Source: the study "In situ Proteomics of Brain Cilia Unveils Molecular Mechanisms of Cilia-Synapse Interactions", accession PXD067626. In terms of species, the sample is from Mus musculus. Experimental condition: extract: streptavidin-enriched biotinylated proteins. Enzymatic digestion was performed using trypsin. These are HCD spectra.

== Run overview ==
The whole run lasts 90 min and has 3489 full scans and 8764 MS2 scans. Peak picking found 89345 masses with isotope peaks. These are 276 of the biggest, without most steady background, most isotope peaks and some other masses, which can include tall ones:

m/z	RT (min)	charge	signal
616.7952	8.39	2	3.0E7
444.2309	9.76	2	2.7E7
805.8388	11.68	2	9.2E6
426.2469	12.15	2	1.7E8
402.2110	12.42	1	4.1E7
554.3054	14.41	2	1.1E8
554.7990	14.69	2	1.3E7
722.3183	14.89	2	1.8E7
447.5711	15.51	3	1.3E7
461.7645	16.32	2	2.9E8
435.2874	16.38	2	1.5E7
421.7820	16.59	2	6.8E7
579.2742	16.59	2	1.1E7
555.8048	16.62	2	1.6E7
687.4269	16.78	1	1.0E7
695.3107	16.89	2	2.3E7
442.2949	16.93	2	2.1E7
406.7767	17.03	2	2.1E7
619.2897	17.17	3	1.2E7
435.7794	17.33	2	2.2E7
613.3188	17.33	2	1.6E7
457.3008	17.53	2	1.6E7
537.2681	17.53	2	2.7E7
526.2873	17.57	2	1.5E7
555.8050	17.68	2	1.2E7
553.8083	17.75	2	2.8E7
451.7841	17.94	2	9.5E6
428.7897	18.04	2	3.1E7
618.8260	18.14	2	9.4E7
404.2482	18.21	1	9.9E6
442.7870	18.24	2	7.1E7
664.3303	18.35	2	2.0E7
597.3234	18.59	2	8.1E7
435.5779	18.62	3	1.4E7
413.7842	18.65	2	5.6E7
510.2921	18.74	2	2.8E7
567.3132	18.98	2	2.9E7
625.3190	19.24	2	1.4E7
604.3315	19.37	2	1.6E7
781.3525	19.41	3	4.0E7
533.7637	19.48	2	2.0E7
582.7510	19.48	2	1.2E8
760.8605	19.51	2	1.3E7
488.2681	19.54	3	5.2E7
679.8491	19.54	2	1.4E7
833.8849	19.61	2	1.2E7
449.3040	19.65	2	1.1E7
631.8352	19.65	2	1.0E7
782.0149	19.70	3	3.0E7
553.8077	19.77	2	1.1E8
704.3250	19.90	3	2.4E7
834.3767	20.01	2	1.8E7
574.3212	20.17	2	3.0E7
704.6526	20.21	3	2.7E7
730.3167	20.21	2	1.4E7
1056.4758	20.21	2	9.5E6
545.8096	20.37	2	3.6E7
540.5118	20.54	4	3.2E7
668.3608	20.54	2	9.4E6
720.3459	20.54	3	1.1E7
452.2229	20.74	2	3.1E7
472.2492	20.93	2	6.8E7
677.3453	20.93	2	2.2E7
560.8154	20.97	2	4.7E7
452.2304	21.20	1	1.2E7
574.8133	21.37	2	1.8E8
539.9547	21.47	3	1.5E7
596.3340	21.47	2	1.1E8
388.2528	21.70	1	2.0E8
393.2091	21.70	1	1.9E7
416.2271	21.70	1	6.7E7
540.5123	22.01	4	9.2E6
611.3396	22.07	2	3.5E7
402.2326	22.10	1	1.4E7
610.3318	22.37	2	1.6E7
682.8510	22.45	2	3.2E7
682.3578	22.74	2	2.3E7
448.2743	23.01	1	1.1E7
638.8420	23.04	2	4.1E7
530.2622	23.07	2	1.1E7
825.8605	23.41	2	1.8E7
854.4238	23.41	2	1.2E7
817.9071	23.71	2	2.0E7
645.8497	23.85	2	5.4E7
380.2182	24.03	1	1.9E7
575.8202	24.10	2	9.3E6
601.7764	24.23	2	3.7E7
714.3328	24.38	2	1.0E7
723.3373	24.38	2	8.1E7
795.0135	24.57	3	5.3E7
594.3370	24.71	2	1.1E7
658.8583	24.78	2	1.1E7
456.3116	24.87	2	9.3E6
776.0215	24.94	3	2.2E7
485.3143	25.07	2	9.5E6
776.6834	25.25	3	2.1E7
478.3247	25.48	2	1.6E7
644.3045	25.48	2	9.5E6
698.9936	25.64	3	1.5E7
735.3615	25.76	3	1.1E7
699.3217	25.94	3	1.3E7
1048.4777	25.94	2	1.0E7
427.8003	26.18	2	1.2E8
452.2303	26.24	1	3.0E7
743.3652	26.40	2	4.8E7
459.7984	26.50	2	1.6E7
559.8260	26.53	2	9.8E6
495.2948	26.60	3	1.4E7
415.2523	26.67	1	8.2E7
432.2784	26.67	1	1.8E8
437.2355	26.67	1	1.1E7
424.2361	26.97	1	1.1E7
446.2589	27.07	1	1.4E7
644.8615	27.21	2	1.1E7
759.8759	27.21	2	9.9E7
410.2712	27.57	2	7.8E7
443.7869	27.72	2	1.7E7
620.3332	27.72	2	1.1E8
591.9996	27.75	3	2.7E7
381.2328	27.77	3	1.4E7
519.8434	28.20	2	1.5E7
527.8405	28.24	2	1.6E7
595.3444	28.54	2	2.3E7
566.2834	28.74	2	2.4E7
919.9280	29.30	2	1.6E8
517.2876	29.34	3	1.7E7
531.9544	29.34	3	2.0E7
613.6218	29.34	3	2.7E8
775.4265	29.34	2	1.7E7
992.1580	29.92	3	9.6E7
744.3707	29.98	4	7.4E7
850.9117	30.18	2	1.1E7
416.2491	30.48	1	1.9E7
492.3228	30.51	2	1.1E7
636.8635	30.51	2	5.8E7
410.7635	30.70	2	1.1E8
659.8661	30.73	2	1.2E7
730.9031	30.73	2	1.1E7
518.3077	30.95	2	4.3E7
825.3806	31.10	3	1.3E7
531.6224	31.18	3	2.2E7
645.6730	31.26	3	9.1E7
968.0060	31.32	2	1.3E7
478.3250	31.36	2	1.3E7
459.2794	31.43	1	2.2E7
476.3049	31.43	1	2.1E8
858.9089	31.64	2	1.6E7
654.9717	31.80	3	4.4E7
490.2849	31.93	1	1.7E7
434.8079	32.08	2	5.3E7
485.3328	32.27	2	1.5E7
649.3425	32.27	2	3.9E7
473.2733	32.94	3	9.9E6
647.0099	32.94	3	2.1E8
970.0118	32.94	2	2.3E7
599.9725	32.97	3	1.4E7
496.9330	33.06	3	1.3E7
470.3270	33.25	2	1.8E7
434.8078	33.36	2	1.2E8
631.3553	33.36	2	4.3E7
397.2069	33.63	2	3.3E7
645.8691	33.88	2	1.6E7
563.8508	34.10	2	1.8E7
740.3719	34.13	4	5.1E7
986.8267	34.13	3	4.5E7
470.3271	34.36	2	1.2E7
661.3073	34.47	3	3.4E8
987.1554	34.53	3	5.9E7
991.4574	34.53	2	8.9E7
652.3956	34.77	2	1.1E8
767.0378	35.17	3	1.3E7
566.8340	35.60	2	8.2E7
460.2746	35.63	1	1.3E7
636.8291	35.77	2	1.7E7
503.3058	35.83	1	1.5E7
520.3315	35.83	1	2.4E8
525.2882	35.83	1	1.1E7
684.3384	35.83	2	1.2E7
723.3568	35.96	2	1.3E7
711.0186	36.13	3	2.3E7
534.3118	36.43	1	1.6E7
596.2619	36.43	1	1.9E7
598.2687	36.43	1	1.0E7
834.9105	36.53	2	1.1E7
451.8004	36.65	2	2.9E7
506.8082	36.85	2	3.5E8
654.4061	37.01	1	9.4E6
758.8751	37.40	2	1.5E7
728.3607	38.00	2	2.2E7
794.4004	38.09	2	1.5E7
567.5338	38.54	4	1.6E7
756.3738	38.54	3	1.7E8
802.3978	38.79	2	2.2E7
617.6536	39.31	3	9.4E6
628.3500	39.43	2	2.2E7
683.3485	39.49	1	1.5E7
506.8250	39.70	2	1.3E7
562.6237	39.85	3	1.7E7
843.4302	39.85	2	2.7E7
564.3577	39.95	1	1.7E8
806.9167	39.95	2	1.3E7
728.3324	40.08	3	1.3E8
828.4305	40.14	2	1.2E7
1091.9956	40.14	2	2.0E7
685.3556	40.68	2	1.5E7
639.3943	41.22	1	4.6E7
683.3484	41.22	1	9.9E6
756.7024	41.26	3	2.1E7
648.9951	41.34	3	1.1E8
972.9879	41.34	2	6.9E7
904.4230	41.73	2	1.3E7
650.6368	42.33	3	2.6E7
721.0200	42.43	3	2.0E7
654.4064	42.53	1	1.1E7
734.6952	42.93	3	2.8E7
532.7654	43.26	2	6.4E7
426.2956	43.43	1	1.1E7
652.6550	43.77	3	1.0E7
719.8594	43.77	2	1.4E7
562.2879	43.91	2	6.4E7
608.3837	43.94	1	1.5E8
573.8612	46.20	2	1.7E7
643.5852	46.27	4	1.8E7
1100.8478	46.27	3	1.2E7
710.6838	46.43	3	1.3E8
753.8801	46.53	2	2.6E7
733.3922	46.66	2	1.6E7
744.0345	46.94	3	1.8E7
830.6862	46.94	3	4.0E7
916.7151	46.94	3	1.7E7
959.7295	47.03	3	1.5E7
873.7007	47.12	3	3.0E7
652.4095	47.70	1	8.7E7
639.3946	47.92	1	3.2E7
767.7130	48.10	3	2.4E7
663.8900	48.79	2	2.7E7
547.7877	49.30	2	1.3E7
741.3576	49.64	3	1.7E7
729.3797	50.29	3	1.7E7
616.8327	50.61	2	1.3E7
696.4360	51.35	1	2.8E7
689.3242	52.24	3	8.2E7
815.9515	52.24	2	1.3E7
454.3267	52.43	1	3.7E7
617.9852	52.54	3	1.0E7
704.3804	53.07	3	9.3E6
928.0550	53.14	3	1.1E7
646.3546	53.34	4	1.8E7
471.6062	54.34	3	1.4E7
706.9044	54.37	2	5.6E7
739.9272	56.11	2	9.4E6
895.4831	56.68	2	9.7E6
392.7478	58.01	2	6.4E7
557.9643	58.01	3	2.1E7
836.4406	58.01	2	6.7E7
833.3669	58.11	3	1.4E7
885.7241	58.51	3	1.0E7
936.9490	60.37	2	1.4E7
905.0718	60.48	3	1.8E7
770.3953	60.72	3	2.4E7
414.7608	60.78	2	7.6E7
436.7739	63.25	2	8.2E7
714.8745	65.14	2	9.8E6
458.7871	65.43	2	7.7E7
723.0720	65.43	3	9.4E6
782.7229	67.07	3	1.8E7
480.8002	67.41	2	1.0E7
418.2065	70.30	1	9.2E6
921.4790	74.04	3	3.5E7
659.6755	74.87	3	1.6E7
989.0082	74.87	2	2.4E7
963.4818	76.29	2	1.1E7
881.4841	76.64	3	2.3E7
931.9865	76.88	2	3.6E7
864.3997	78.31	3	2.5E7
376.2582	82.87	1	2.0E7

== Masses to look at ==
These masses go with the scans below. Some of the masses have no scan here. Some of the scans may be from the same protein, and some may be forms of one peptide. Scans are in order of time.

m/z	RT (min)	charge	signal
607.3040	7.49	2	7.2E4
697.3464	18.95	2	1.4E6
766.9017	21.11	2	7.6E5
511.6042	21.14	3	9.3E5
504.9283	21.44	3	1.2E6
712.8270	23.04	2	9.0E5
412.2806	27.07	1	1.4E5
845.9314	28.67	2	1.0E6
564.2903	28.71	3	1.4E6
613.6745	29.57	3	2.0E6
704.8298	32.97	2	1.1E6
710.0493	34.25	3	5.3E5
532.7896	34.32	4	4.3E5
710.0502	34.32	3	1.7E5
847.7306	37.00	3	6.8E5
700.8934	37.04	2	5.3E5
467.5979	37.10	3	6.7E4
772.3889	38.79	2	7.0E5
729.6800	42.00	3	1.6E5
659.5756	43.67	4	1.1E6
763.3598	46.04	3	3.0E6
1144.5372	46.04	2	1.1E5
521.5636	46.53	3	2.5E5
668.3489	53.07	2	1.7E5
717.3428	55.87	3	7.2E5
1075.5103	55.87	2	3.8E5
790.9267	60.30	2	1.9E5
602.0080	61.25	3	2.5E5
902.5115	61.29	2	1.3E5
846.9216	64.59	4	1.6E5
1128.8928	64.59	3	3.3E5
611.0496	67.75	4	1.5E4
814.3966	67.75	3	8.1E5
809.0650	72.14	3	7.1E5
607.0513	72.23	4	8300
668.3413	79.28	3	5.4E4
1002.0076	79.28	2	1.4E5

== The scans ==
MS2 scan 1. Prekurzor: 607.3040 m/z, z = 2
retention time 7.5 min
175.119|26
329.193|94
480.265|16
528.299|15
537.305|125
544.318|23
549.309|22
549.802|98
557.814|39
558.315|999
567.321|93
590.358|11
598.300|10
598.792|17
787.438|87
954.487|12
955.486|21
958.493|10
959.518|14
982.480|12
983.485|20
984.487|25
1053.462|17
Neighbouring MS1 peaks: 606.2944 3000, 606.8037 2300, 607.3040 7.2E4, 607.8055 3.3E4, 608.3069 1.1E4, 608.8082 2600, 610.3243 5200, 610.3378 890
Best hit: [TMTpro]-REQS[Phospho]PGR (confidence 0.95)
Protein: Calmodulin-regulated spectrin-associated protein 1 (Camsap1, A2AHC3)
Interpreted peaks: 175.119 (y1), 329.193 (y3), 558.315 (p-98^2), 590.358 (b2), 598.300 (p-18^2), 598.792 (p-17^2), 787.438 (b4-98), 982.480 (b5)

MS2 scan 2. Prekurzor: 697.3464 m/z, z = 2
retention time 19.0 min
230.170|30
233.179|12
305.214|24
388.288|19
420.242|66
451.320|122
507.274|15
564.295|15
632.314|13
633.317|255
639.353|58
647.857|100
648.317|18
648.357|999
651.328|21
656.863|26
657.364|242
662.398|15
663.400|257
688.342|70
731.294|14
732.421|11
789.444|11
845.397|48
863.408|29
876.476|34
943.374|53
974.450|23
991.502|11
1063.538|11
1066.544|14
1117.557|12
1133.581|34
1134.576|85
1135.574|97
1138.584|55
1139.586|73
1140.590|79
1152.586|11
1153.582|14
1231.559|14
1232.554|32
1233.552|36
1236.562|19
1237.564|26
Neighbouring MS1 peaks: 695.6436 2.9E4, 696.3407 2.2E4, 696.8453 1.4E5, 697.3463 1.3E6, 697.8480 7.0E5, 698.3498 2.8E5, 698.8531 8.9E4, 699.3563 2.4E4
Best hit: [TMTpro]-DSGS[Phospho]PDK[TMTpro] (confidence 0.98)
Protein: Serine/threonine-protein kinase WNK2 (Wnk2, Q3UH66)
Interpreted peaks: 305.214 (whole tag), 420.242 (b1), 451.320 (y1), 507.274 (b2), 564.295 (b3), 633.317 (b4-98), 648.357 (p-98^2), 663.400 (y3), 688.342 (p-18^2), 731.294 (b4), 732.421 (y4-98), 789.444 (y5-98), 845.397 (b6-98), 876.476 (y6-98), 943.374 (b6), 974.450 (y6)

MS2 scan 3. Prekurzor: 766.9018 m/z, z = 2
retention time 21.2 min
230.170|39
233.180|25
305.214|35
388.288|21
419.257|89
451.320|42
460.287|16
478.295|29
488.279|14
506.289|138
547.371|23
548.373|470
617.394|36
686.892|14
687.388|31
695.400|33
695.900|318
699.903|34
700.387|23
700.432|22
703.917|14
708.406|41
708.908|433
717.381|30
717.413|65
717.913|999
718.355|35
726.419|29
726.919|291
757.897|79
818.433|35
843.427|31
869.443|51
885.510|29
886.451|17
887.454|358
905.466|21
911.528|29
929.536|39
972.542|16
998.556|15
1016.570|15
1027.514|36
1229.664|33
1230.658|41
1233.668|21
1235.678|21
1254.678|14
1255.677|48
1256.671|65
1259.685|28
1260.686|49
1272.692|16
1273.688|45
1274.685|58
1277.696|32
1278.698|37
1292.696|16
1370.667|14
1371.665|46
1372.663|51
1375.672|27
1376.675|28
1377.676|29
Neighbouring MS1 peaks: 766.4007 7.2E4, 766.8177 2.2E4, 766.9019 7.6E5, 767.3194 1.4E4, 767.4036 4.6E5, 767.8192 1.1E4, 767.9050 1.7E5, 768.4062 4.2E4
Best hit: [TMTpro]-NSPNTS[Phospho]PK[TMTpro] (confidence 0.99)
Protein: Calcium-activated potassium channel subunit alpha-1 (Kcnma1, Q08460)
Interpreted peaks: 305.214 (whole tag), 419.257 (b1), 451.320 (y1), 478.295 (a2), 488.279 (b2-18), 506.289 (b2), 548.373 (y2), 617.394 (y3-98), 717.381 (b4), 717.913 (p-98^2), 757.897 (p-18^2), 818.433 (b5), 887.454 (b6-98), 929.536 (y6-98), 1016.570 (y7-98), 1027.514 (y6)

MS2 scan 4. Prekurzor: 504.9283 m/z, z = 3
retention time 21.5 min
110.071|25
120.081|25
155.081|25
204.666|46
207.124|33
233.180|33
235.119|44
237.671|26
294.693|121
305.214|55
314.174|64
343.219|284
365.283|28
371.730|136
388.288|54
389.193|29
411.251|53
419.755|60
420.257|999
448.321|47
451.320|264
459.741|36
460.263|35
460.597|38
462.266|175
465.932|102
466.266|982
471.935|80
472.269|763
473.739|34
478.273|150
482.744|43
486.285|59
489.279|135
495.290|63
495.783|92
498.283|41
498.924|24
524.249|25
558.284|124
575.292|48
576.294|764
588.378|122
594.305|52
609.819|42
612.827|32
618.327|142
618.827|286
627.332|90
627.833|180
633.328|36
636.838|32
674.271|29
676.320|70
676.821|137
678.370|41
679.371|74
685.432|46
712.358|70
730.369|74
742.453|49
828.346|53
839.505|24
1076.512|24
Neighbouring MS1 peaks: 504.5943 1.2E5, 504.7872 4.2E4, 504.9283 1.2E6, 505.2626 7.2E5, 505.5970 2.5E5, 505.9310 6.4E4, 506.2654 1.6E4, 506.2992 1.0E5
Best hit: [TMTpro]-DSS[Phospho]PGPHK[TMTpro] (confidence 0.80) / [TMTpro]-DS[Phospho]SPGPHK[TMTpro] (confidence 0.20)
The fragments leave the site open.
Protein: Zinc finger FYVE domain-containing protein 26 (Zfyve26, Q5DU37)
Interpreted peaks (first sequence): 110.071 (immonium H), 155.081 (int. PG), 207.124 (int. PH-28), 235.119 (int. PH), 294.693 (y2^2), 305.214 (whole tag), 343.219 (y3^2), 371.730 (y4^2), 389.193 (int. PGPH), 420.257 (y5^2), 451.320 (y1), 472.269 (p-98^3), 482.744 (b7-98^2), 498.283 (y7-98^2), 498.924 (p-18^3), 576.294 (b3-98), 588.378 (y2), 674.271 (b3), 685.432 (y3), 730.369 (b5-98), 742.453 (y4), 828.346 (b5), 839.505 (y5), 1076.512 (y7-17)

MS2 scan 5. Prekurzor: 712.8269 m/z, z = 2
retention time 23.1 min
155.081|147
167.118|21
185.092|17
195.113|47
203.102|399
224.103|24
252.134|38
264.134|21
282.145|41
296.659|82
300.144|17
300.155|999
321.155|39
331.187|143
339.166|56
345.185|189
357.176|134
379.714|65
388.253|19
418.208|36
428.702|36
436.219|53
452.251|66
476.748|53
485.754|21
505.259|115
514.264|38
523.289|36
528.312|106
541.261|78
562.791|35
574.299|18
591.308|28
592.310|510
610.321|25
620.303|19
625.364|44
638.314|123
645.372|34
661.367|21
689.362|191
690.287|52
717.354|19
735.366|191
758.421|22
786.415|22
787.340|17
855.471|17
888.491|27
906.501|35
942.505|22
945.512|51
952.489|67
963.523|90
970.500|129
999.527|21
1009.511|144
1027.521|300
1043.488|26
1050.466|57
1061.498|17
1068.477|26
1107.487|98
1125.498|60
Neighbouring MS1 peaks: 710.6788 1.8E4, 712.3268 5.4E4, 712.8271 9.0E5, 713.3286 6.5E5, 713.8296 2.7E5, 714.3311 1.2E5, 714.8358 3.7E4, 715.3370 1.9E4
Best hit: [TMTpro]-M[Oxidation]AS[Phospho]PPPSGPPS (confidence 0.99)
Protein: Microtubule-associated protein 1A (Map1a, Q9QYR6)
Interpreted peaks: 155.081 (int. GP), 167.118 (int. PP-28), 185.092 (y2-18), 195.113 (int. PP), 203.102 (y2), 252.134 (int. GPP), 282.145 (y3-18), 300.155 (y3), 339.166 (y4-18), 357.176 (y4), 436.219 (int. PPPSG), 452.251 (b1), 523.289 (b2), 541.261 (y6), 592.310 (b3-98), 620.303 (y7-18), 638.314 (y7), 689.362 (b4-98), 690.287 (b3), 717.354 (y8-18), 735.366 (y8), 786.415 (b5-98), 787.340 (b4), 970.500 (b7-98), 1027.521 (b8-98), 1050.466 (b7-18), 1061.498 (b8-64), 1068.477 (b7), 1107.487 (b8-18), 1125.498 (b8)

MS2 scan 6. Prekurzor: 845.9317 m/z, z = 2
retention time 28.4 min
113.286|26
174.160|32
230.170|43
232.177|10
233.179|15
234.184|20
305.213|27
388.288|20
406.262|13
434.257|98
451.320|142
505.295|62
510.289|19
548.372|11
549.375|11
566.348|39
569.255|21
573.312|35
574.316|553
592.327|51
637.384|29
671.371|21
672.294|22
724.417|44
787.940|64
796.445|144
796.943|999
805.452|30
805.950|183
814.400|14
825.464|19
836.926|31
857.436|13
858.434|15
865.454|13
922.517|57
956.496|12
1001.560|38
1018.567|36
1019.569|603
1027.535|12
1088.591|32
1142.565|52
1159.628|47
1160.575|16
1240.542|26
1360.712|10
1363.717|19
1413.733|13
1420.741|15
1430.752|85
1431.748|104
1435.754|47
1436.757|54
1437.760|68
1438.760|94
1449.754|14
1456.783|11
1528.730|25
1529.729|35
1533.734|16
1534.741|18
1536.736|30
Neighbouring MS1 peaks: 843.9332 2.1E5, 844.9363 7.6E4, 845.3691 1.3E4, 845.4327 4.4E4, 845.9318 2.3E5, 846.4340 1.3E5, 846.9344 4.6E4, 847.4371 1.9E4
Best hit: [TMTpro]-EAS[Phospho]PPTSADK[TMTpro] (confidence 0.99)
Protein: Microtubule-associated protein 2 (Map2, P20357)
Interpreted peaks: 305.213 (whole tag), 406.262 (a1), 434.257 (b1), 451.320 (y1), 505.295 (b2), 510.289 (y7^2), 566.348 (y2), 569.255 (int. PPTSAD), 574.316 (b3-98), 637.384 (y3), 671.371 (b4-98), 672.294 (b3), 724.417 (y4), 796.943 (p-98^2), 825.464 (y5), 836.926 (p-18^2), 922.517 (y6), 956.496 (b7-98), 1001.560 (y7-18), 1019.569 (y7), 1027.535 (b8-98), 1088.591 (y8-98), 1142.565 (b9-98), 1159.628 (y9-98), 1240.542 (b9)

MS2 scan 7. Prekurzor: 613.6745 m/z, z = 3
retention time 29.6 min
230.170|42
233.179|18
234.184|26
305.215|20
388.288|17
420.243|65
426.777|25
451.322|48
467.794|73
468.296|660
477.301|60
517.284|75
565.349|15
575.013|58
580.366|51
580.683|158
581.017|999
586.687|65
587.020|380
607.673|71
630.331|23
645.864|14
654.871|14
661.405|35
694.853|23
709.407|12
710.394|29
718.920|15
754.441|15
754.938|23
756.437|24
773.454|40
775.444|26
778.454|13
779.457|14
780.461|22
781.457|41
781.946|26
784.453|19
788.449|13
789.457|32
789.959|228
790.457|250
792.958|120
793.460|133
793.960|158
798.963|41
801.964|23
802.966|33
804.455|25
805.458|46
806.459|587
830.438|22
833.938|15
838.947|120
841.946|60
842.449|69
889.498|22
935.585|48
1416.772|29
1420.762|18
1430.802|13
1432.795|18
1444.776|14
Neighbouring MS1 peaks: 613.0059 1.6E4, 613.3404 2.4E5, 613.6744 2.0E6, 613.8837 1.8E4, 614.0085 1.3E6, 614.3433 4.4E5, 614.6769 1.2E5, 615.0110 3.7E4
Best hit: [TMTpro]-DK[TMTpro]T[Phospho]PEEK[TMTpro] (confidence 0.99)
Protein: Microtubule-associated protein 1A (Map1a, Q9QYR6)
Interpreted peaks: 305.215 (whole tag), 420.243 (b1), 426.777 (b2^2), 451.322 (y1), 468.296 (b3-98^2), 517.284 (b3^2), 580.366 (y2), 581.017 (p-98^3), 607.673 (p-18^3), 630.331 (b5^2), 645.864 (b6-98^2), 661.405 (y6-98^2), 694.853 (b6^2), 709.407 (y3), 710.394 (y6^2), 788.449 (y4-18), 806.459 (y4), 889.498 (y5-98), 935.585 (b3-98)

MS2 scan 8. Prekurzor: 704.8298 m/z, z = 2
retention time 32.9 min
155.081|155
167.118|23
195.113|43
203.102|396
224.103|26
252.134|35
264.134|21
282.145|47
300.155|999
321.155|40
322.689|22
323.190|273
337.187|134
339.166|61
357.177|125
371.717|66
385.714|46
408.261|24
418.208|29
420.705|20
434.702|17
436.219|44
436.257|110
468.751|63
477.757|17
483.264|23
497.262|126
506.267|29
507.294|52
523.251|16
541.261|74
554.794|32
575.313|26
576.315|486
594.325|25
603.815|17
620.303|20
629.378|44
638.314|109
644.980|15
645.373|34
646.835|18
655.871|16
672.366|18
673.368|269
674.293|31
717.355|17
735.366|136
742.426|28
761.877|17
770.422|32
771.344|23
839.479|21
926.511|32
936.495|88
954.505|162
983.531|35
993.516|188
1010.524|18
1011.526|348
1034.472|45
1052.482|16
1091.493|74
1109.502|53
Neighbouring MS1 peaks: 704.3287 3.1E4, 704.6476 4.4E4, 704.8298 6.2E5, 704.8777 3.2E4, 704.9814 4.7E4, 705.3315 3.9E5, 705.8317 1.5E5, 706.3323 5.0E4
Relative to scan 5, the neutral mass is about 15.99 Da lighter. The peaks in common include scan 5's y2, y3, y4, y6, y7 and y8. Shifted by that mass: scan 5's b1 to 436.257, b2 to 507.294, b3 to 674.293, b4 to 771.344, b7 to 1052.482.
Best hit: [TMTpro]-MAS[Phospho]PPPSGPPS (confidence 0.99)
Protein: Microtubule-associated protein 1A (Map1a, Q9QYR6)
Interpreted peaks: 155.081 (int. GP), 167.118 (int. PP-28), 195.113 (int. PP), 203.102 (y2), 252.134 (int. GPP), 282.145 (y3-18), 300.155 (y3), 339.166 (y4-18), 357.177 (y4), 408.261 (a1), 436.219 (int. PPPSG), 436.257 (b1), 507.294 (b2), 523.251 (y6-18), 541.261 (y6), 576.315 (b3-98), 620.303 (y7-18), 638.314 (y7), 673.368 (b4-98), 674.293 (b3), 717.355 (y8-18), 735.366 (y8), 770.422 (b5-98), 771.344 (b4), 954.505 (b7-98), 1011.526 (b8-98), 1034.472 (b7-18), 1052.482 (b7), 1091.493 (b8-18), 1109.502 (b8)

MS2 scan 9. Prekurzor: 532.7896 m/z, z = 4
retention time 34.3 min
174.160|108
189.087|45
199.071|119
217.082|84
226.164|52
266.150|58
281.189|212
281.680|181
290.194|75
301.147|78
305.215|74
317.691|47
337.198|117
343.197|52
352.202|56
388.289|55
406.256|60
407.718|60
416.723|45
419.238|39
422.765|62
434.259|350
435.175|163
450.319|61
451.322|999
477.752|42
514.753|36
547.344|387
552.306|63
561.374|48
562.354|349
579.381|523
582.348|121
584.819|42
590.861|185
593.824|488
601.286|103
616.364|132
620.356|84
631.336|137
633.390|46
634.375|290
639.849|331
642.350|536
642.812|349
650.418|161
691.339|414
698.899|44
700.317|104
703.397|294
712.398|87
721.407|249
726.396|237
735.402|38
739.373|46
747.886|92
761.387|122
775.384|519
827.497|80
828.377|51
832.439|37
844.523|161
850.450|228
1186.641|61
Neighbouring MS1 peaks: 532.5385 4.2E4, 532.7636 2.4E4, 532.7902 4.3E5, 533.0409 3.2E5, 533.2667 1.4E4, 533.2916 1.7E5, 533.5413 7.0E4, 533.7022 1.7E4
Best hit: [TMTpro]-ELSSEPRT[Phospho]PPAQK[TMTpro] (confidence 0.99)
Protein: Microtubule-associated protein 1A (Map1a, Q9QYR6)
Interpreted peaks: 189.087 (int. SE-28), 199.071 (int. SE-18), 217.082 (int. SE), 226.164 (y1^2), 266.150 (int. PPA), 281.680 (y2-17^2), 290.194 (y2^2), 305.215 (whole tag), 422.765 (y5^2), 434.259 (b1), 435.175 (int. PRT[Phospho]), 451.322 (y1), 547.344 (b2), 552.306 (b7^2), 562.354 (y2-17), 579.381 (y2), 590.861 (y8-98^2), 593.824 (b8-98^2), 616.364 (b3-18), 631.336 (y8-17^2), 633.390 (y3-17), 634.375 (b3), 639.849 (y8^2), 642.350 (b9-98^2), 642.812 (b8^2), 650.418 (y3), 691.339 (b9^2), 698.899 (y10-98^2), 700.317 (int. PRT[Phospho]PPA), 703.397 (b4-18), 721.407 (b4), 726.396 (b11-98^2), 739.373 (y10-17^2), 747.886 (y10^2), 775.384 (b11^2), 827.497 (y5-17), 832.439 (b5-18), 844.523 (y5), 850.450 (b5), 1186.641 (b8-98)

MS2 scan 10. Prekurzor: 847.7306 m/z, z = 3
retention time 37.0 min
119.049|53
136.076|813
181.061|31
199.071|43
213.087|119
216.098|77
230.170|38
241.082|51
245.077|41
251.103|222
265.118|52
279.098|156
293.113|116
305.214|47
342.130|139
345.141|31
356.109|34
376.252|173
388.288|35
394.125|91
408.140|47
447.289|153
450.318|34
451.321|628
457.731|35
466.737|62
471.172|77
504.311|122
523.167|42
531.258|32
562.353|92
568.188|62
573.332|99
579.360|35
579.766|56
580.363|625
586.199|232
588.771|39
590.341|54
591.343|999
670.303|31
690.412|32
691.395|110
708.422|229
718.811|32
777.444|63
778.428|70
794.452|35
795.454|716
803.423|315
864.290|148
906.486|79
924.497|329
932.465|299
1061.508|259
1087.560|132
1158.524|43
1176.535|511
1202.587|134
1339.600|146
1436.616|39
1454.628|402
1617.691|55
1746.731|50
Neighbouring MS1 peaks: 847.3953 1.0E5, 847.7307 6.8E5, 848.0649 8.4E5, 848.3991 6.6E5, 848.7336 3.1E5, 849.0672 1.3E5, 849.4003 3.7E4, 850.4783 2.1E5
Best hit: [TMTpro]-AAGSPDEEDYDYESQEK[TMTpro] (confidence 0.99)
Protein: Microtubule-associated protein 1B (Map1b, P14873)
Interpreted peaks: 136.076 (immonium Y), 213.087 (int. PD), 216.098 (int. SQ), 245.077 (int. DE), 251.103 (int. DY-28), 265.118 (int. YE-28), 279.098 (int. DY), 293.113 (int. YE), 305.214 (whole tag), 342.130 (int. PDE), 345.141 (int. ESQ), 376.252 (b1), 394.125 (int. DYD), 408.140 (int. EDY), 447.289 (b2), 451.321 (y1), 471.172 (int. PDEE), 504.311 (b3), 523.167 (int. EDYD), 562.353 (y2-18), 573.332 (b4-18), 580.363 (y2), 586.199 (int. PDEED), 591.343 (b4), 690.412 (y3-18), 691.395 (y3-17), 708.422 (y3), 777.444 (y4-18), 778.428 (y4-17), 795.454 (y4), 803.423 (b6), 906.486 (y5-18), 924.497 (y5), 932.465 (b7), 1061.508 (b8), 1087.560 (y6), 1158.524 (b9-18), 1176.535 (b9), 1202.587 (y7), 1339.600 (b10), 1436.616 (b11-18), 1454.628 (b11), 1617.691 (b12), 1746.731 (b13)

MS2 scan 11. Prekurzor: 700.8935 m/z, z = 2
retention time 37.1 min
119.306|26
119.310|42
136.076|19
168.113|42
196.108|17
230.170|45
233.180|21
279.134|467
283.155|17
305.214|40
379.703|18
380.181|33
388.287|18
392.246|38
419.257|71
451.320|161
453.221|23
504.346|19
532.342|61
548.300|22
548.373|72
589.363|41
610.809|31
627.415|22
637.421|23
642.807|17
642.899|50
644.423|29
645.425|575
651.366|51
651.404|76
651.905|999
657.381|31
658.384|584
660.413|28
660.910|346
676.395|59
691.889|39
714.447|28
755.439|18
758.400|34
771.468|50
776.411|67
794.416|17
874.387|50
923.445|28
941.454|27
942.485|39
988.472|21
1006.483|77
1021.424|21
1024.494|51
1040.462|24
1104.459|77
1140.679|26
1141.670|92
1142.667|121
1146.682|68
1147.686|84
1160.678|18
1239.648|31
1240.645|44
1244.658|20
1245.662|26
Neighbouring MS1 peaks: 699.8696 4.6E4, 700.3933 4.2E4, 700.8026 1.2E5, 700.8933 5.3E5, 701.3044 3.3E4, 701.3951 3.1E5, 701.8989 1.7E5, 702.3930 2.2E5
Best hit: [TMTpro]-NLGS[Phospho]PPK[TMTpro] (confidence 0.99)
Protein: Bridge-like lipid transfer protein family member 3B (Bltp3b, A2RSJ4)
Interpreted peaks: 305.214 (whole tag), 419.257 (b1), 451.320 (y1), 504.346 (a2), 532.342 (b2), 548.373 (y2), 589.363 (b3), 627.415 (y3-18), 645.425 (y3), 651.905 (p-98^2), 658.384 (b4-98), 691.889 (p-18^2), 714.447 (y4-98), 755.439 (b5-98), 771.468 (y5-98), 794.416 (y4-18)

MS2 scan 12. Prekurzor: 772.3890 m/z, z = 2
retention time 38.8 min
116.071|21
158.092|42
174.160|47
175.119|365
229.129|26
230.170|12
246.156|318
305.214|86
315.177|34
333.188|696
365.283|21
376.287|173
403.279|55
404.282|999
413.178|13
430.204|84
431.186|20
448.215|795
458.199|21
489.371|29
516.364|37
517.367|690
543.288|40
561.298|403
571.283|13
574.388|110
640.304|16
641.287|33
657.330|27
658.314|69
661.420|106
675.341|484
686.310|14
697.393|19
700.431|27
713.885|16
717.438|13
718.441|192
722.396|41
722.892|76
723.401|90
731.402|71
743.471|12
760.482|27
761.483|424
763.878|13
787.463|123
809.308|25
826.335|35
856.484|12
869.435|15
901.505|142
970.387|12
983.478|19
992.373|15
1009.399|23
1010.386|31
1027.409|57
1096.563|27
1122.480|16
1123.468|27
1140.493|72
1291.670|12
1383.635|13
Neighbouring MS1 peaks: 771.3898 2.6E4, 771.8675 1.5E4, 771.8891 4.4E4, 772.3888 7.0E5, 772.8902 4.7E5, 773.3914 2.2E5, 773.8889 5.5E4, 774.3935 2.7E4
Best hit: [TMTpro]-VIGSGC[Trioxidation]NLDSAR (confidence 0.90)
Protein: L-lactate dehydrogenase B chain (Ldhb, P16125) (or a close relative)
Interpreted peaks: 158.092 (y1-17), 175.119 (y1), 229.129 (y2-17), 246.156 (y2), 305.214 (whole tag), 315.177 (y3-18), 333.188 (y3), 376.287 (a1), 404.282 (b1), 430.204 (y4-18), 431.186 (y4-17), 448.215 (y4), 489.371 (a2), 517.367 (b2), 543.288 (y5-18), 561.298 (y5), 574.388 (b3), 657.330 (y6-18), 658.314 (y6-17), 661.420 (b4), 675.341 (y6), 700.431 (b5-18), 718.441 (b5), 763.878 (p-17^2), 809.308 (y7-17), 826.335 (y7), 869.435 (b6), 970.387 (y9), 983.478 (b7), 1009.399 (y10-18), 1010.386 (y10-17), 1027.409 (y10), 1096.563 (b8), 1122.480 (y11-18), 1123.468 (y11-17), 1140.493 (y11)

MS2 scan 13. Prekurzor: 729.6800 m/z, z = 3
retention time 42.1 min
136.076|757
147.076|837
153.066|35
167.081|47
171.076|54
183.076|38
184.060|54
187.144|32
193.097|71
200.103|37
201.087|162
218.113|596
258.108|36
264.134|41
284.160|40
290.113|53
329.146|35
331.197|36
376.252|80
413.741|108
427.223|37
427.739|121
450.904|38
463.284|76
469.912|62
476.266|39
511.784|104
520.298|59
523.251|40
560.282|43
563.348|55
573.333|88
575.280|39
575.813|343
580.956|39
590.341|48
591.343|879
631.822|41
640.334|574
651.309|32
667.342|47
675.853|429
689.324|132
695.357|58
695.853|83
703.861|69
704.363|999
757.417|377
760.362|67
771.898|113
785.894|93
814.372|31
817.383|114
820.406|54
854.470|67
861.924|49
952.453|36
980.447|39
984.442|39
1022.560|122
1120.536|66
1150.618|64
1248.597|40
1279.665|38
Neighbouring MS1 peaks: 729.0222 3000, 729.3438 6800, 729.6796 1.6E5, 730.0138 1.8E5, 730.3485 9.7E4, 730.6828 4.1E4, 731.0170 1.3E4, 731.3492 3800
Best hit: [TMTpro]-ASQPS[Phospho]PPAQEAGYSTLAQ (confidence 0.99)
Protein: Microtubule-associated protein 2 (Map2, P20357)
Interpreted peaks: 136.076 (immonium Y), 147.076 (y1), 200.103 (y2-18), 201.087 (y2-17), 218.113 (y2), 258.108 (int. QE), 329.146 (int. AQE), 331.197 (y3), 376.252 (b1), 463.284 (b2), 523.251 (int. PPAQE), 563.348 (a3), 573.333 (b3-18), 591.343 (b3), 757.417 (b5-98), 854.470 (b6-98), 952.453 (b6), 1022.560 (b8-98), 1120.536 (b8), 1150.618 (b9-98), 1248.597 (b9), 1279.665 (b10-98)

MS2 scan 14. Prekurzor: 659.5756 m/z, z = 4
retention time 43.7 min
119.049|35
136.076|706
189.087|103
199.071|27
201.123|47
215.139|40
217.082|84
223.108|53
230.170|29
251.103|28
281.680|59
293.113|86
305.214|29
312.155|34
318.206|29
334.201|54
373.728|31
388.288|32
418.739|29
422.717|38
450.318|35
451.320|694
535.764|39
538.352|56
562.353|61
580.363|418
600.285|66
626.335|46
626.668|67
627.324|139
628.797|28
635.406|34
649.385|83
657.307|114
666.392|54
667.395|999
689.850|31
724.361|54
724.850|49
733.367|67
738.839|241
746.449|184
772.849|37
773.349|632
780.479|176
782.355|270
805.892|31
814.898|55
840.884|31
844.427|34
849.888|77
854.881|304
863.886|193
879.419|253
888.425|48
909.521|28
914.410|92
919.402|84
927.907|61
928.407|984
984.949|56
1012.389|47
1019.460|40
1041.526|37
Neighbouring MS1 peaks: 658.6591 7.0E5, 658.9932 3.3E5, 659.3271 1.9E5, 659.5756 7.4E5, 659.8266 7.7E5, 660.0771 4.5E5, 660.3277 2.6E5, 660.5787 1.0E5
Best hit: [TMTpro]-TTRT[Phospho]PEEGGYSYEISEK[TMTpro] (confidence 0.40) / [TMTpro]-T[Phospho]TRTPEEGGYSYEISEK[TMTpro] (confidence 0.35) / [TMTpro]-TT[Phospho]RTPEEGGYSYEISEK[TMTpro] (confidence 0.25)
The fragments leave the site open.
Protein: Microtubule-associated protein 1B (Map1b, P14873)
Interpreted peaks (first sequence): 136.076 (immonium Y), 189.087 (int. SE-28), 199.071 (int. SE-18), 201.123 (int. IS), 217.082 (int. SE), 223.108 (int. YS-28), 251.103 (int. YS), 281.680 (y2-18^2), 293.113 (int. YE), 305.214 (whole tag), 334.201 (y3^2), 373.728 (b4-98^2), 422.717 (b4^2), 451.320 (y1), 535.764 (b6^2), 562.353 (y2-18), 580.363 (y2), 600.285 (b7^2), 628.797 (b8^2), 649.385 (y3-18), 657.307 (b9^2), 667.395 (y3), 689.850 (b10-98^2), 733.367 (b11-98^2), 738.839 (b10^2), 746.449 (b4-98), 773.349 (b11-18^2), 780.479 (y4), 782.355 (b11^2), 814.898 (b12-98^2), 844.427 (b4), 854.881 (b12-18^2), 863.886 (b12^2), 879.419 (b13-98^2), 909.521 (y5), 919.402 (b13-18^2), 928.407 (b13^2), 984.949 (b14^2), 1019.460 (b15-18^2)

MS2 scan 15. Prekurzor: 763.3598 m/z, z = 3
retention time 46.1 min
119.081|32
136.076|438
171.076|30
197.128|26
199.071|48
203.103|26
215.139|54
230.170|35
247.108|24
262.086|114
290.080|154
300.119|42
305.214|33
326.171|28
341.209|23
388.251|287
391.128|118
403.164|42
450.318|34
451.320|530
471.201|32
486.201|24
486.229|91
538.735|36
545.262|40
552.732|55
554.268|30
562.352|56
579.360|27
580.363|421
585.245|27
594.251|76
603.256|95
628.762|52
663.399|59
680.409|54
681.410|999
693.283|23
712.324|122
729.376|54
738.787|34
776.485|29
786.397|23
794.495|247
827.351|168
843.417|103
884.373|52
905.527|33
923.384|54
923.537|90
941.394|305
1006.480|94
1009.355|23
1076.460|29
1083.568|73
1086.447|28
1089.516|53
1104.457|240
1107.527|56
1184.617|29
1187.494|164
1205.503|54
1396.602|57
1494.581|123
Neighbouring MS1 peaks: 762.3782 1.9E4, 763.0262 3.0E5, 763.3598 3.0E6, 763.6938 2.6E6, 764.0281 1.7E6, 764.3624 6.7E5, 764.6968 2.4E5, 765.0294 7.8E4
Best hit: [TMTpro]-T[Phospho]PEDGGYTC[Carbamidomethyl]EITEK[TMTpro] (confidence 0.99)
Protein: Microtubule-associated protein 1B (Map1b, P14873)
Interpreted peaks: 136.076 (immonium Y), 197.128 (int. IT-18), 215.139 (int. IT), 262.086 (int. TC[Carbamidomethyl]), 290.080 (int. C[Carbamidomethyl]E), 305.214 (whole tag), 341.209 (y3^2), 391.128 (int. TC[Carbamidomethyl]E), 403.164 (int. C[Carbamidomethyl]EI), 451.320 (y1), 486.229 (b1), 562.352 (y2-18), 580.363 (y2), 663.399 (y3-18), 681.410 (y3), 712.324 (b3), 729.376 (b4-98), 776.485 (y4-18), 786.397 (b5-98), 794.495 (y4), 827.351 (b4), 843.417 (b6-98), 884.373 (b5), 905.527 (y5-18), 923.384 (b6-18), 923.537 (y5), 941.394 (b6), 1006.480 (b7-98), 1076.460 (a7), 1083.568 (y6), 1086.447 (b7-18), 1104.457 (b7), 1107.527 (b8-98), 1184.617 (y7), 1187.494 (b8-18), 1205.503 (b8), 1396.602 (b10-98), 1494.581 (b10)

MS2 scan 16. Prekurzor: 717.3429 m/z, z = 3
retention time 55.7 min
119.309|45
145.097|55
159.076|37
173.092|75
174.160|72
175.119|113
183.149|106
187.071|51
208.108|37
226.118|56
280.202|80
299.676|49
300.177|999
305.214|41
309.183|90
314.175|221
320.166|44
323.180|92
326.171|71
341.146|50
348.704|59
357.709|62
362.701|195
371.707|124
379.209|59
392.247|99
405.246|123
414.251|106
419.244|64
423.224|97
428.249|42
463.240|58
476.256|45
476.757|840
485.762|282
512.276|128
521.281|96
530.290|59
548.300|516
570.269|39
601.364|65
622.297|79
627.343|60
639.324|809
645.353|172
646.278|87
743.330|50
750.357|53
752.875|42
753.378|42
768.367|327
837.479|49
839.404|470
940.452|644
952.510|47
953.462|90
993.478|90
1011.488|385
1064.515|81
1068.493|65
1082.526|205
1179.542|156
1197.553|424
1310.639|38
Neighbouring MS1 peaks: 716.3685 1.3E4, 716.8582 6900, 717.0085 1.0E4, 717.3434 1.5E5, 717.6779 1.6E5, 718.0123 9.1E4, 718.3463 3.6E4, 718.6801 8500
Best hit: [TMTpro]-SSS[Phospho]PPIDAATAEPYGFR (confidence 0.60) / [TMTpro]-SS[Phospho]SPPIDAATAEPYGFR (confidence 0.35)
The fragments leave the site open.
Protein: Microtubule-associated protein 1B (Map1b, P14873)
Interpreted peaks (first sequence): 145.097 (int. AT-28), 159.076 (int. DA-28), 173.092 (int. AT), 175.119 (y1), 187.071 (int. DA), 305.214 (whole tag), 320.166 (y5^2), 326.171 (int. PID), 379.209 (y3), 392.247 (b1), 423.224 (int. PPID), 548.300 (b3-98), 622.297 (y5-17), 639.324 (y5), 645.353 (b4-98), 646.278 (b3), 743.330 (b4), 750.357 (y6-18), 752.875 (y14^2), 753.378 (y14^2 isotope), 768.367 (y6), 839.404 (y7), 940.452 (y8), 953.462 (b6), 993.478 (y9-18), 1011.488 (y9), 1064.515 (y10-18), 1068.493 (b7), 1082.526 (y10), 1179.542 (y11-18), 1197.553 (y11), 1310.639 (y12)

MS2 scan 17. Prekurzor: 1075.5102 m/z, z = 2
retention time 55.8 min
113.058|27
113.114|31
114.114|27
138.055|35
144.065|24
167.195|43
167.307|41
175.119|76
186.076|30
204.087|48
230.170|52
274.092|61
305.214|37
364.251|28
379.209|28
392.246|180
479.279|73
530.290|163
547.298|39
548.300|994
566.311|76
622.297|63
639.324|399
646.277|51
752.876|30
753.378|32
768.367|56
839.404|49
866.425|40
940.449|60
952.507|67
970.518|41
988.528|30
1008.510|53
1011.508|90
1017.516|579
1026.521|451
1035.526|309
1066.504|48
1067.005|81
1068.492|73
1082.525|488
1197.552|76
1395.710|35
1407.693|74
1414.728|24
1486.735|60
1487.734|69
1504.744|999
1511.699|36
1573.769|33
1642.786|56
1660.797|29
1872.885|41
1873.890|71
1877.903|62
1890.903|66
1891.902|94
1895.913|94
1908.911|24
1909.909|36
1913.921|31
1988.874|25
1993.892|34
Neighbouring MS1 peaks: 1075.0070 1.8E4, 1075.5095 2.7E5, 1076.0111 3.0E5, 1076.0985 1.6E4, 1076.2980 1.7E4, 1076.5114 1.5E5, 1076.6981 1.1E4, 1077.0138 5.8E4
Best hit: [TMTpro]-SSS[Phospho]PPIDAATAEPYGFR (confidence 0.99)
Protein: Microtubule-associated protein 1B (Map1b, P14873)
Interpreted peaks: 175.119 (y1), 305.214 (whole tag), 364.251 (a1), 379.209 (y3), 392.246 (b1), 479.279 (b2), 548.300 (b3-98), 622.297 (y5-17), 639.324 (y5), 646.277 (b3), 752.876 (y14^2), 753.378 (y14^2 isotope), 768.367 (y6), 839.404 (y7), 940.449 (y8), 970.518 (b7-98), 1026.521 (p-98^2), 1066.504 (p-18^2), 1067.005 (p-17^2), 1068.492 (b7), 1082.525 (y10), 1197.552 (y11), 1407.693 (y13), 1486.735 (y14-18), 1487.734 (y14-18 isotope), 1504.744 (y14), 1511.699 (b12), 1573.769 (y15-98), 1660.797 (y16-98)

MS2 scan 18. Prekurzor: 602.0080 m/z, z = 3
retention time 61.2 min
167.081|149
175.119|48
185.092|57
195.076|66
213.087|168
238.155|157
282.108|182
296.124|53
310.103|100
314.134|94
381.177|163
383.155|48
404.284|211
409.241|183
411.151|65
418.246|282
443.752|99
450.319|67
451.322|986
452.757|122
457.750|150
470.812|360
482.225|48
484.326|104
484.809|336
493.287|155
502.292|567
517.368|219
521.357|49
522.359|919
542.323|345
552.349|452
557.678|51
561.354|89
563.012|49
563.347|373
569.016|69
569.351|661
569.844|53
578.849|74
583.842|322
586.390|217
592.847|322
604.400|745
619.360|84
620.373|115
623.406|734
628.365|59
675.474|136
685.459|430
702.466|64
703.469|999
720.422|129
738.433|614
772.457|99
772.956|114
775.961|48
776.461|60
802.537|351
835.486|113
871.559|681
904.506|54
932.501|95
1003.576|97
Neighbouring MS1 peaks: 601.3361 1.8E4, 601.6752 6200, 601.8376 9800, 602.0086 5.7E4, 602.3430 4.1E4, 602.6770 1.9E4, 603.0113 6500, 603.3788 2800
Best hit: [TMTpro]-VLSVVS[Phospho]PDTAK[TMTpro] (confidence 0.99)
Protein: Microtubule-associated protein 1A (Map1a, Q9QYR6)
Interpreted peaks: 185.092 (int. PD-28), 213.087 (int. PD), 296.124 (int. PDT-18), 314.134 (int. PDT), 404.284 (b1), 409.241 (y5-18^2), 418.246 (y5^2), 451.322 (y1), 452.757 (y6-98^2), 502.292 (y7-98^2), 517.368 (b2), 522.359 (y2), 569.351 (p-98^3), 586.390 (b3-18), 604.400 (b3), 623.406 (y3), 675.474 (a4), 685.459 (b4-18), 703.469 (b4), 720.422 (y4-18), 738.433 (y4), 802.537 (b5), 835.486 (y5), 871.559 (b6-98), 904.506 (y6-98), 1003.576 (y7-98)

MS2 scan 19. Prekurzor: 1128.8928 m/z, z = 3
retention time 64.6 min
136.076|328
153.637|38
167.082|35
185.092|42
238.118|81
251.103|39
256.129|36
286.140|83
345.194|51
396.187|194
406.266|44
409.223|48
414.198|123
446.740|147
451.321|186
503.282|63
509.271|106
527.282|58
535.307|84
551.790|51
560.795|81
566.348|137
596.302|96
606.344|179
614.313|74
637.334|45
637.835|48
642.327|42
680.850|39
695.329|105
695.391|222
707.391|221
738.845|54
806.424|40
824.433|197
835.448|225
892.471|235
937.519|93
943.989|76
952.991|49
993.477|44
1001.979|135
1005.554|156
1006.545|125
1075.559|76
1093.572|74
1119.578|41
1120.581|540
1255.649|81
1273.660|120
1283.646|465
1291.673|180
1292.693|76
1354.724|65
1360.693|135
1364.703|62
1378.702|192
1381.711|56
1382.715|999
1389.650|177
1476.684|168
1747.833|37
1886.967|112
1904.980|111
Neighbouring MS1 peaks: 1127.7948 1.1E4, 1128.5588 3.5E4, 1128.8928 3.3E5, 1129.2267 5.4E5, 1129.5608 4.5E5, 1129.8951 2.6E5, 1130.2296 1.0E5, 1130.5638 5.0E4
Best hit: [TMTpro]-TEATQGLDYVPSAGTISPTSS[Phospho]LEEDK[TMTpro] (confidence 0.90) / [TMTpro]-TEATQGLDYVPSAGTISPTS[Phospho]SLEEDK[TMTpro] (confidence 0.10)
The fragments leave the site open.
Protein: Microtubule-associated protein 1A (Map1a, Q9QYR6)
Interpreted peaks (first sequence): 136.076 (immonium Y), 167.082 (int. PS-18), 185.092 (int. PS), 238.118 (int. PSA-18), 256.129 (int. PSA), 286.140 (int. GLD), 406.266 (b1), 414.198 (int. QGLD), 451.321 (y1), 527.282 (int. PSAGTI), 535.307 (b2), 566.348 (y2), 606.344 (b3), 695.329 (y9^2), 695.391 (y3), 707.391 (b4), 738.845 (y10^2), 806.424 (y4-18), 824.433 (y4), 835.448 (b5), 892.471 (b6), 937.519 (y5), 952.991 (y16-98^2), 993.477 (y16-17^2), 1001.979 (y16^2), 1005.554 (b7), 1006.545 (y6-98), 1093.572 (y7-98), 1120.581 (b8), 1255.649 (a9), 1283.646 (b9), 1291.673 (y9-98), 1354.724 (a10), 1364.703 (b10-18), 1378.702 (y10-98), 1382.715 (b10), 1389.650 (y9), 1476.684 (y10), 1747.833 (y13), 1904.980 (y16-98)

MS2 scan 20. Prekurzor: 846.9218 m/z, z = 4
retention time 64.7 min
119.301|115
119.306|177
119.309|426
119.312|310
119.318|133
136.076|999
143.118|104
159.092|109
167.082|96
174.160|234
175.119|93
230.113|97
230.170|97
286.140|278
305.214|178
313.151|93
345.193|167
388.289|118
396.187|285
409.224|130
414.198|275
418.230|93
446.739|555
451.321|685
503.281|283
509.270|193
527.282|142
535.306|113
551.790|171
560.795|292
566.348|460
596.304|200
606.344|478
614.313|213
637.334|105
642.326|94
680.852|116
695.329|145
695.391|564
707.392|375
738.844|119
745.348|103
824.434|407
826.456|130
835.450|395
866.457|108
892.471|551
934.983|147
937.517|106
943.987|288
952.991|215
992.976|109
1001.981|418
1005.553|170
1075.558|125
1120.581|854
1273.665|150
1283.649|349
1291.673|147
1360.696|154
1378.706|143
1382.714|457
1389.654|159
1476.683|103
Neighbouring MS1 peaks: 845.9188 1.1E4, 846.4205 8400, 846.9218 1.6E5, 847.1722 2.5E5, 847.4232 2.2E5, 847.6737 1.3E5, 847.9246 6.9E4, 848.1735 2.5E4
Best hit: [TMTpro]-TEATQGLDYVPSAGTISPTS[Phospho]SLEEDK[TMTpro] (confidence 0.45) / [TMTpro]-TEATQGLDYVPSAGTISPTSS[Phospho]LEEDK[TMTpro] (confidence 0.40) / [TMTpro]-TEATQGLDYVPSAGTISPT[Phospho]SSLEEDK[TMTpro] (confidence 0.15)
The fragments leave the site open.
Protein: Microtubule-associated protein 1A (Map1a, Q9QYR6)
Interpreted peaks (first sequence): 136.076 (immonium Y), 230.113 (int. TQ), 286.140 (int. GLD), 305.214 (whole tag), 313.151 (int. PSAG), 414.198 (int. QGLD), 451.321 (y1), 527.282 (int. PSAGTI), 535.306 (b2), 566.348 (y2), 606.344 (b3), 695.329 (y9^2), 695.391 (y3), 707.392 (b4), 738.844 (y10^2), 824.434 (y4), 835.450 (b5), 892.471 (b6), 937.517 (y5), 952.991 (y16-98^2), 992.976 (y16-18^2), 1001.981 (y16^2), 1005.553 (b7), 1120.581 (b8), 1283.649 (b9), 1291.673 (y9-98), 1378.706 (y10-98), 1382.714 (b10), 1389.654 (y9), 1476.683 (y10)

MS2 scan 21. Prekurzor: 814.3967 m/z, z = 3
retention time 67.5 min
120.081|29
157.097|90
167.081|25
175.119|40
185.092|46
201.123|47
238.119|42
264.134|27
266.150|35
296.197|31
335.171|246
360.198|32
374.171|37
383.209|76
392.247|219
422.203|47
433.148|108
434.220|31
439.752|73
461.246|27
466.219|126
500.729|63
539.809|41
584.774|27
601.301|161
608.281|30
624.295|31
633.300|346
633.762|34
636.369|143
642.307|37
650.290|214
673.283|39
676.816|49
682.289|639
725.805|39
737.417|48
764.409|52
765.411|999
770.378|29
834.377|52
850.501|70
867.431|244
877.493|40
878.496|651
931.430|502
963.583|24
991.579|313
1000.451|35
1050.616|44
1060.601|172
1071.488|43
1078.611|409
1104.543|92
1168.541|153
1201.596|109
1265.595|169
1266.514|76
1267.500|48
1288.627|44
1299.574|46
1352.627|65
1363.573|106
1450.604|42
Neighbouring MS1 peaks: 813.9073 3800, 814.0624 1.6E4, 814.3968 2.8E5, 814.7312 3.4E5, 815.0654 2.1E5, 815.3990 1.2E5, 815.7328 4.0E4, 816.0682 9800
Best hit: [TMTpro]-SPFEIISPPAS[Phospho]PPEM[Oxidation]TGQR (confidence 0.99)
Protein: Microtubule-associated protein 1A (Map1a, Q9QYR6)
Interpreted peaks: 120.081 (immonium F), 157.097 (int. SP-28), 167.081 (int. SP-18), 175.119 (y1), 185.092 (int. SP), 201.123 (int. IS), 266.150 (int. PPA), 360.198 (y3), 374.171 (int. PFE), 392.247 (b1), 433.148 (int. PPAS[Phospho]), 434.220 (y8-64^2), 461.246 (y4), 466.219 (y8^2), 500.729 (y9-98^2), 584.774 (y11-98^2), 608.281 (y5), 633.300 (y12-98^2), 633.762 (y11^2), 636.369 (b3), 650.290 (y12-64^2), 673.283 (y12-18^2), 676.816 (y13-98^2), 682.289 (y12^2), 725.805 (y13^2), 737.417 (a4), 765.411 (b4), 770.378 (y7-64), 834.377 (y7), 850.501 (a5), 867.431 (y8-64), 878.496 (b5), 931.430 (y8), 963.583 (a6), 991.579 (b6), 1000.451 (y9-98), 1050.616 (a7), 1060.601 (b7-18), 1071.488 (y10-98), 1078.611 (b7), 1168.541 (y11-98), 1265.595 (y12-98), 1266.514 (y11), 1299.574 (y12-64), 1352.627 (y13-98), 1363.573 (y12), 1450.604 (y13)

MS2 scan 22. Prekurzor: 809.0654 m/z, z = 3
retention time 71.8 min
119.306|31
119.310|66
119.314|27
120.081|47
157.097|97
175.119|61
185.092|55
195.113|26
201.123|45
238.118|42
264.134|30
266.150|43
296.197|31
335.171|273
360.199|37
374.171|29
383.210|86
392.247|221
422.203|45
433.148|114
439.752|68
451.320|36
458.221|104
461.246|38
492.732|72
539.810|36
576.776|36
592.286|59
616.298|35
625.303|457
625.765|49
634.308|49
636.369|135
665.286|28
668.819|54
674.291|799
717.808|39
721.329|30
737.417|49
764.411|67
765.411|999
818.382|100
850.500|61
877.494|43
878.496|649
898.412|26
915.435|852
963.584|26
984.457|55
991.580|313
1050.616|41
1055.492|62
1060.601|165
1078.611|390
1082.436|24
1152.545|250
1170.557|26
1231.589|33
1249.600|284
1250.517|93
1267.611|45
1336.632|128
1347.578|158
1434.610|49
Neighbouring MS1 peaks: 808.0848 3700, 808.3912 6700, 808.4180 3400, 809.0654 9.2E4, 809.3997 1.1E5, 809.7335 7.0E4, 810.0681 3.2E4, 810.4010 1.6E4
Against scan 21, the neutral mass is about 15.99 Da lighter. Shared peaks include that scan's b3, b4, b5, b6, b7, y1, y3 and y4. Moved by the same mass, divided by the ion's charge: that scan's y5 to 592.286, y7 to 818.382, y8 to 915.435, y8^2 to 458.221, y11 to 1250.517.
Best hit: [TMTpro]-SPFEIISPPAS[Phospho]PPEMTGQR (confidence 0.99)
Protein: Microtubule-associated protein 1A (Map1a, Q9QYR6)
Interpreted peaks: 120.081 (immonium F), 157.097 (int. SP-28), 175.119 (y1), 185.092 (int. SP), 195.113 (int. PP), 201.123 (int. IS), 266.150 (int. PPA), 360.199 (y3), 374.171 (int. PFE), 392.247 (b1), 433.148 (int. PPAS[Phospho]), 458.221 (y8^2), 461.246 (y4), 492.732 (y9-98^2), 576.776 (y11-98^2), 592.286 (y5), 625.303 (y12-98^2), 625.765 (y11^2), 636.369 (b3), 665.286 (y12-18^2), 668.819 (y13-98^2), 674.291 (y12^2), 717.808 (y13^2), 721.329 (y6), 737.417 (a4), 765.411 (b4), 818.382 (y7), 850.500 (a5), 878.496 (b5), 898.412 (y8-17), 915.435 (y8), 963.584 (a6), 984.457 (y9-98), 991.580 (b6), 1050.616 (a7), 1055.492 (y10-98), 1060.601 (b7-18), 1078.611 (b7), 1082.436 (y9), 1152.545 (y11-98), 1249.600 (y12-98), 1250.517 (y11), 1336.632 (y13-98), 1347.578 (y12), 1434.610 (y13)

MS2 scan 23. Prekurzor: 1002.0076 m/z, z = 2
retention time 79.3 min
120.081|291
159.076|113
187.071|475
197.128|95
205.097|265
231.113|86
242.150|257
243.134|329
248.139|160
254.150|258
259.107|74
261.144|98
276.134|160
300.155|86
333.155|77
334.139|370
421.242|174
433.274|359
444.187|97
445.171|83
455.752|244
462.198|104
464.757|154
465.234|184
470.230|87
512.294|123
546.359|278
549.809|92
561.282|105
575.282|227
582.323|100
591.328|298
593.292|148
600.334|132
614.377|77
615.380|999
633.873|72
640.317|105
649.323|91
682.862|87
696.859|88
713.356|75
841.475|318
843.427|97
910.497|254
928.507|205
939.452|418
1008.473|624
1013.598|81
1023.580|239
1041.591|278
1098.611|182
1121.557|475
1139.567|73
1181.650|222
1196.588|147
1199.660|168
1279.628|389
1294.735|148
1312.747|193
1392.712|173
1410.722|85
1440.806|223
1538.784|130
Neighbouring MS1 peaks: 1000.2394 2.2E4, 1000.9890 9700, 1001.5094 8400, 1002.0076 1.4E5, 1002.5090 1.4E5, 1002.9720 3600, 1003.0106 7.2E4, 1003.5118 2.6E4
Best hit: [TMTpro]-QLS[Phospho]PESLGTLQFGEL (confidence 0.99)
Protein: Microtubule-associated protein 1A (Map1a, Q9QYR6)
Interpreted peaks: 120.081 (immonium F), 159.076 (int. GT), 187.071 (int. GE), 205.097 (int. FG), 242.150 (int. LQ), 243.134 (y2-18), 248.139 (int. QF-28), 261.144 (y2), 276.134 (int. QF), 300.155 (y3-18), 333.155 (int. QFG), 334.139 (int. FGE), 433.274 (b1), 462.198 (int. QFGE), 465.234 (y4), 546.359 (b2), 575.282 (y5-18), 593.292 (y5), 615.380 (b3-98), 713.356 (b3), 841.475 (b5-98), 928.507 (b6-98), 939.452 (b5), 1008.473 (b6-18), 1041.591 (b7-98), 1098.611 (b8-98), 1121.557 (b7-18), 1139.567 (b7), 1196.588 (b8), 1199.660 (b9-98), 1279.628 (b9-18), 1312.747 (b10-98), 1392.712 (b10-18), 1410.722 (b10), 1440.806 (b11-98), 1538.784 (b11)

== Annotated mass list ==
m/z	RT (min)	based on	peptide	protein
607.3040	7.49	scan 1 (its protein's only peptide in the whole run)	[TMTpro]-REQS[Phospho]PGR	Camsap1 (rests on one peptide)
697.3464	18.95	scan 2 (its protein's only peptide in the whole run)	[TMTpro]-DSGS[Phospho]PDK[TMTpro]	Wnk2 (rests on one peptide)
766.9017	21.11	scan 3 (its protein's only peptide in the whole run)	[TMTpro]-NSPNTS[Phospho]PK[TMTpro]	Kcnma1 (rests on one peptide)
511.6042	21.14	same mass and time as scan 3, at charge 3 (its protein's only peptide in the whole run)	[TMTpro]-NSPNTS[Phospho]PK[TMTpro]	Kcnma1 (rests on one peptide)
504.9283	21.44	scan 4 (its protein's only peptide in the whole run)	[TMTpro]-DSS[Phospho]PGPHK[TMTpro] (site uncertain)	Zfyve26 (rests on one peptide)
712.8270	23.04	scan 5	[TMTpro]-M[Oxidation]AS[Phospho]PPPSGPPS	Map1a
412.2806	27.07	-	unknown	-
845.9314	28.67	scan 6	[TMTpro]-EAS[Phospho]PPTSADK[TMTpro]	Map2
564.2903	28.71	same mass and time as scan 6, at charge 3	[TMTpro]-EAS[Phospho]PPTSADK[TMTpro]	Map2
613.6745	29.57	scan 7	[TMTpro]-DK[TMTpro]T[Phospho]PEEK[TMTpro]	Map1a
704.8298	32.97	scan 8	[TMTpro]-MAS[Phospho]PPPSGPPS	Map1a
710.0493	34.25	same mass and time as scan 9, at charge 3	[TMTpro]-ELSSEPRT[Phospho]PPAQK[TMTpro]	Map1a
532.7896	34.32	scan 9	[TMTpro]-ELSSEPRT[Phospho]PPAQK[TMTpro]	Map1a
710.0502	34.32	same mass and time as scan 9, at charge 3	[TMTpro]-ELSSEPRT[Phospho]PPAQK[TMTpro]	Map1a
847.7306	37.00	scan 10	[TMTpro]-AAGSPDEEDYDYESQEK[TMTpro]	Map1b
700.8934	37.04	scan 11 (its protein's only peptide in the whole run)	[TMTpro]-NLGS[Phospho]PPK[TMTpro]	Bltp3b (rests on one peptide)
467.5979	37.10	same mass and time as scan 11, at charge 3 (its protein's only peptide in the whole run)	[TMTpro]-NLGS[Phospho]PPK[TMTpro]	Bltp3b (rests on one peptide)
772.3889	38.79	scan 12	[TMTpro]-VIGSGC[Trioxidation]NLDSAR	Ldhb (or a close relative)
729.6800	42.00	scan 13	[TMTpro]-ASQPS[Phospho]PPAQEAGYSTLAQ	Map2
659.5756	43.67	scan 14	[TMTpro]-TTRT[Phospho]PEEGGYSYEISEK[TMTpro] (site uncertain)	Map1b
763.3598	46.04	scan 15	[TMTpro]-T[Phospho]PEDGGYTC[Carbamidomethyl]EITEK[TMTpro]	Map1b
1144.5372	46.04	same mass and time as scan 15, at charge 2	[TMTpro]-T[Phospho]PEDGGYTC[Carbamidomethyl]EITEK[TMTpro]	Map1b
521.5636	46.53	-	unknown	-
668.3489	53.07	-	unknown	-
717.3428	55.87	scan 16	[TMTpro]-SSS[Phospho]PPIDAATAEPYGFR (site uncertain)	Map1b
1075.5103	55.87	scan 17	[TMTpro]-SSS[Phospho]PPIDAATAEPYGFR	Map1b
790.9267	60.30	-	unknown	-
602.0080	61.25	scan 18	[TMTpro]-VLSVVS[Phospho]PDTAK[TMTpro]	Map1a
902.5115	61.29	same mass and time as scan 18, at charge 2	[TMTpro]-VLSVVS[Phospho]PDTAK[TMTpro]	Map1a
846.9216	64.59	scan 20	[TMTpro]-TEATQGLDYVPSAGTISPTS[Phospho]SLEEDK[TMTpro] (site uncertain)	Map1a
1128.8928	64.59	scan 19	[TMTpro]-TEATQGLDYVPSAGTISPTSS[Phospho]LEEDK[TMTpro] (site uncertain)	Map1a
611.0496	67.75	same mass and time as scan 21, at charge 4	[TMTpro]-SPFEIISPPAS[Phospho]PPEM[Oxidation]TGQR	Map1a
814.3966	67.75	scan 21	[TMTpro]-SPFEIISPPAS[Phospho]PPEM[Oxidation]TGQR	Map1a
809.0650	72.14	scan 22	[TMTpro]-SPFEIISPPAS[Phospho]PPEMTGQR	Map1a
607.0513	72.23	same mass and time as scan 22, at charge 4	[TMTpro]-SPFEIISPPAS[Phospho]PPEMTGQR	Map1a
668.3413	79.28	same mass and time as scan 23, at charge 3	[TMTpro]-QLS[Phospho]PESLGTLQFGEL	Map1a
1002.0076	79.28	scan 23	[TMTpro]-QLS[Phospho]PESLGTLQFGEL	Map1a

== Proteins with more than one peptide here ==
- Scans 5, 7, 8, 9, 18, 19, 20, 21, 22 and 23: 7 peptides of Microtubule-associated protein 1A (Map1a, Q9QYR6). These scans cover residues 497-509, 879-904, 989-999, 1142-1152, 1203-1217, 1470-1476 and 1762-1780 of its 2776 residues.
- Scans 6 and 13: 2 peptides of Microtubule-associated protein 2 (Map2, P20357). These scans cover residues 622-639 and 936-945 of its 1828 residues.
- Scans 10, 14, 15, 16 and 17: 4 peptides of Microtubule-associated protein 1B (Map1b, P14873). These scans cover residues 1813-1829, 1874-1890 and 1928-1958 of its 2464 residues.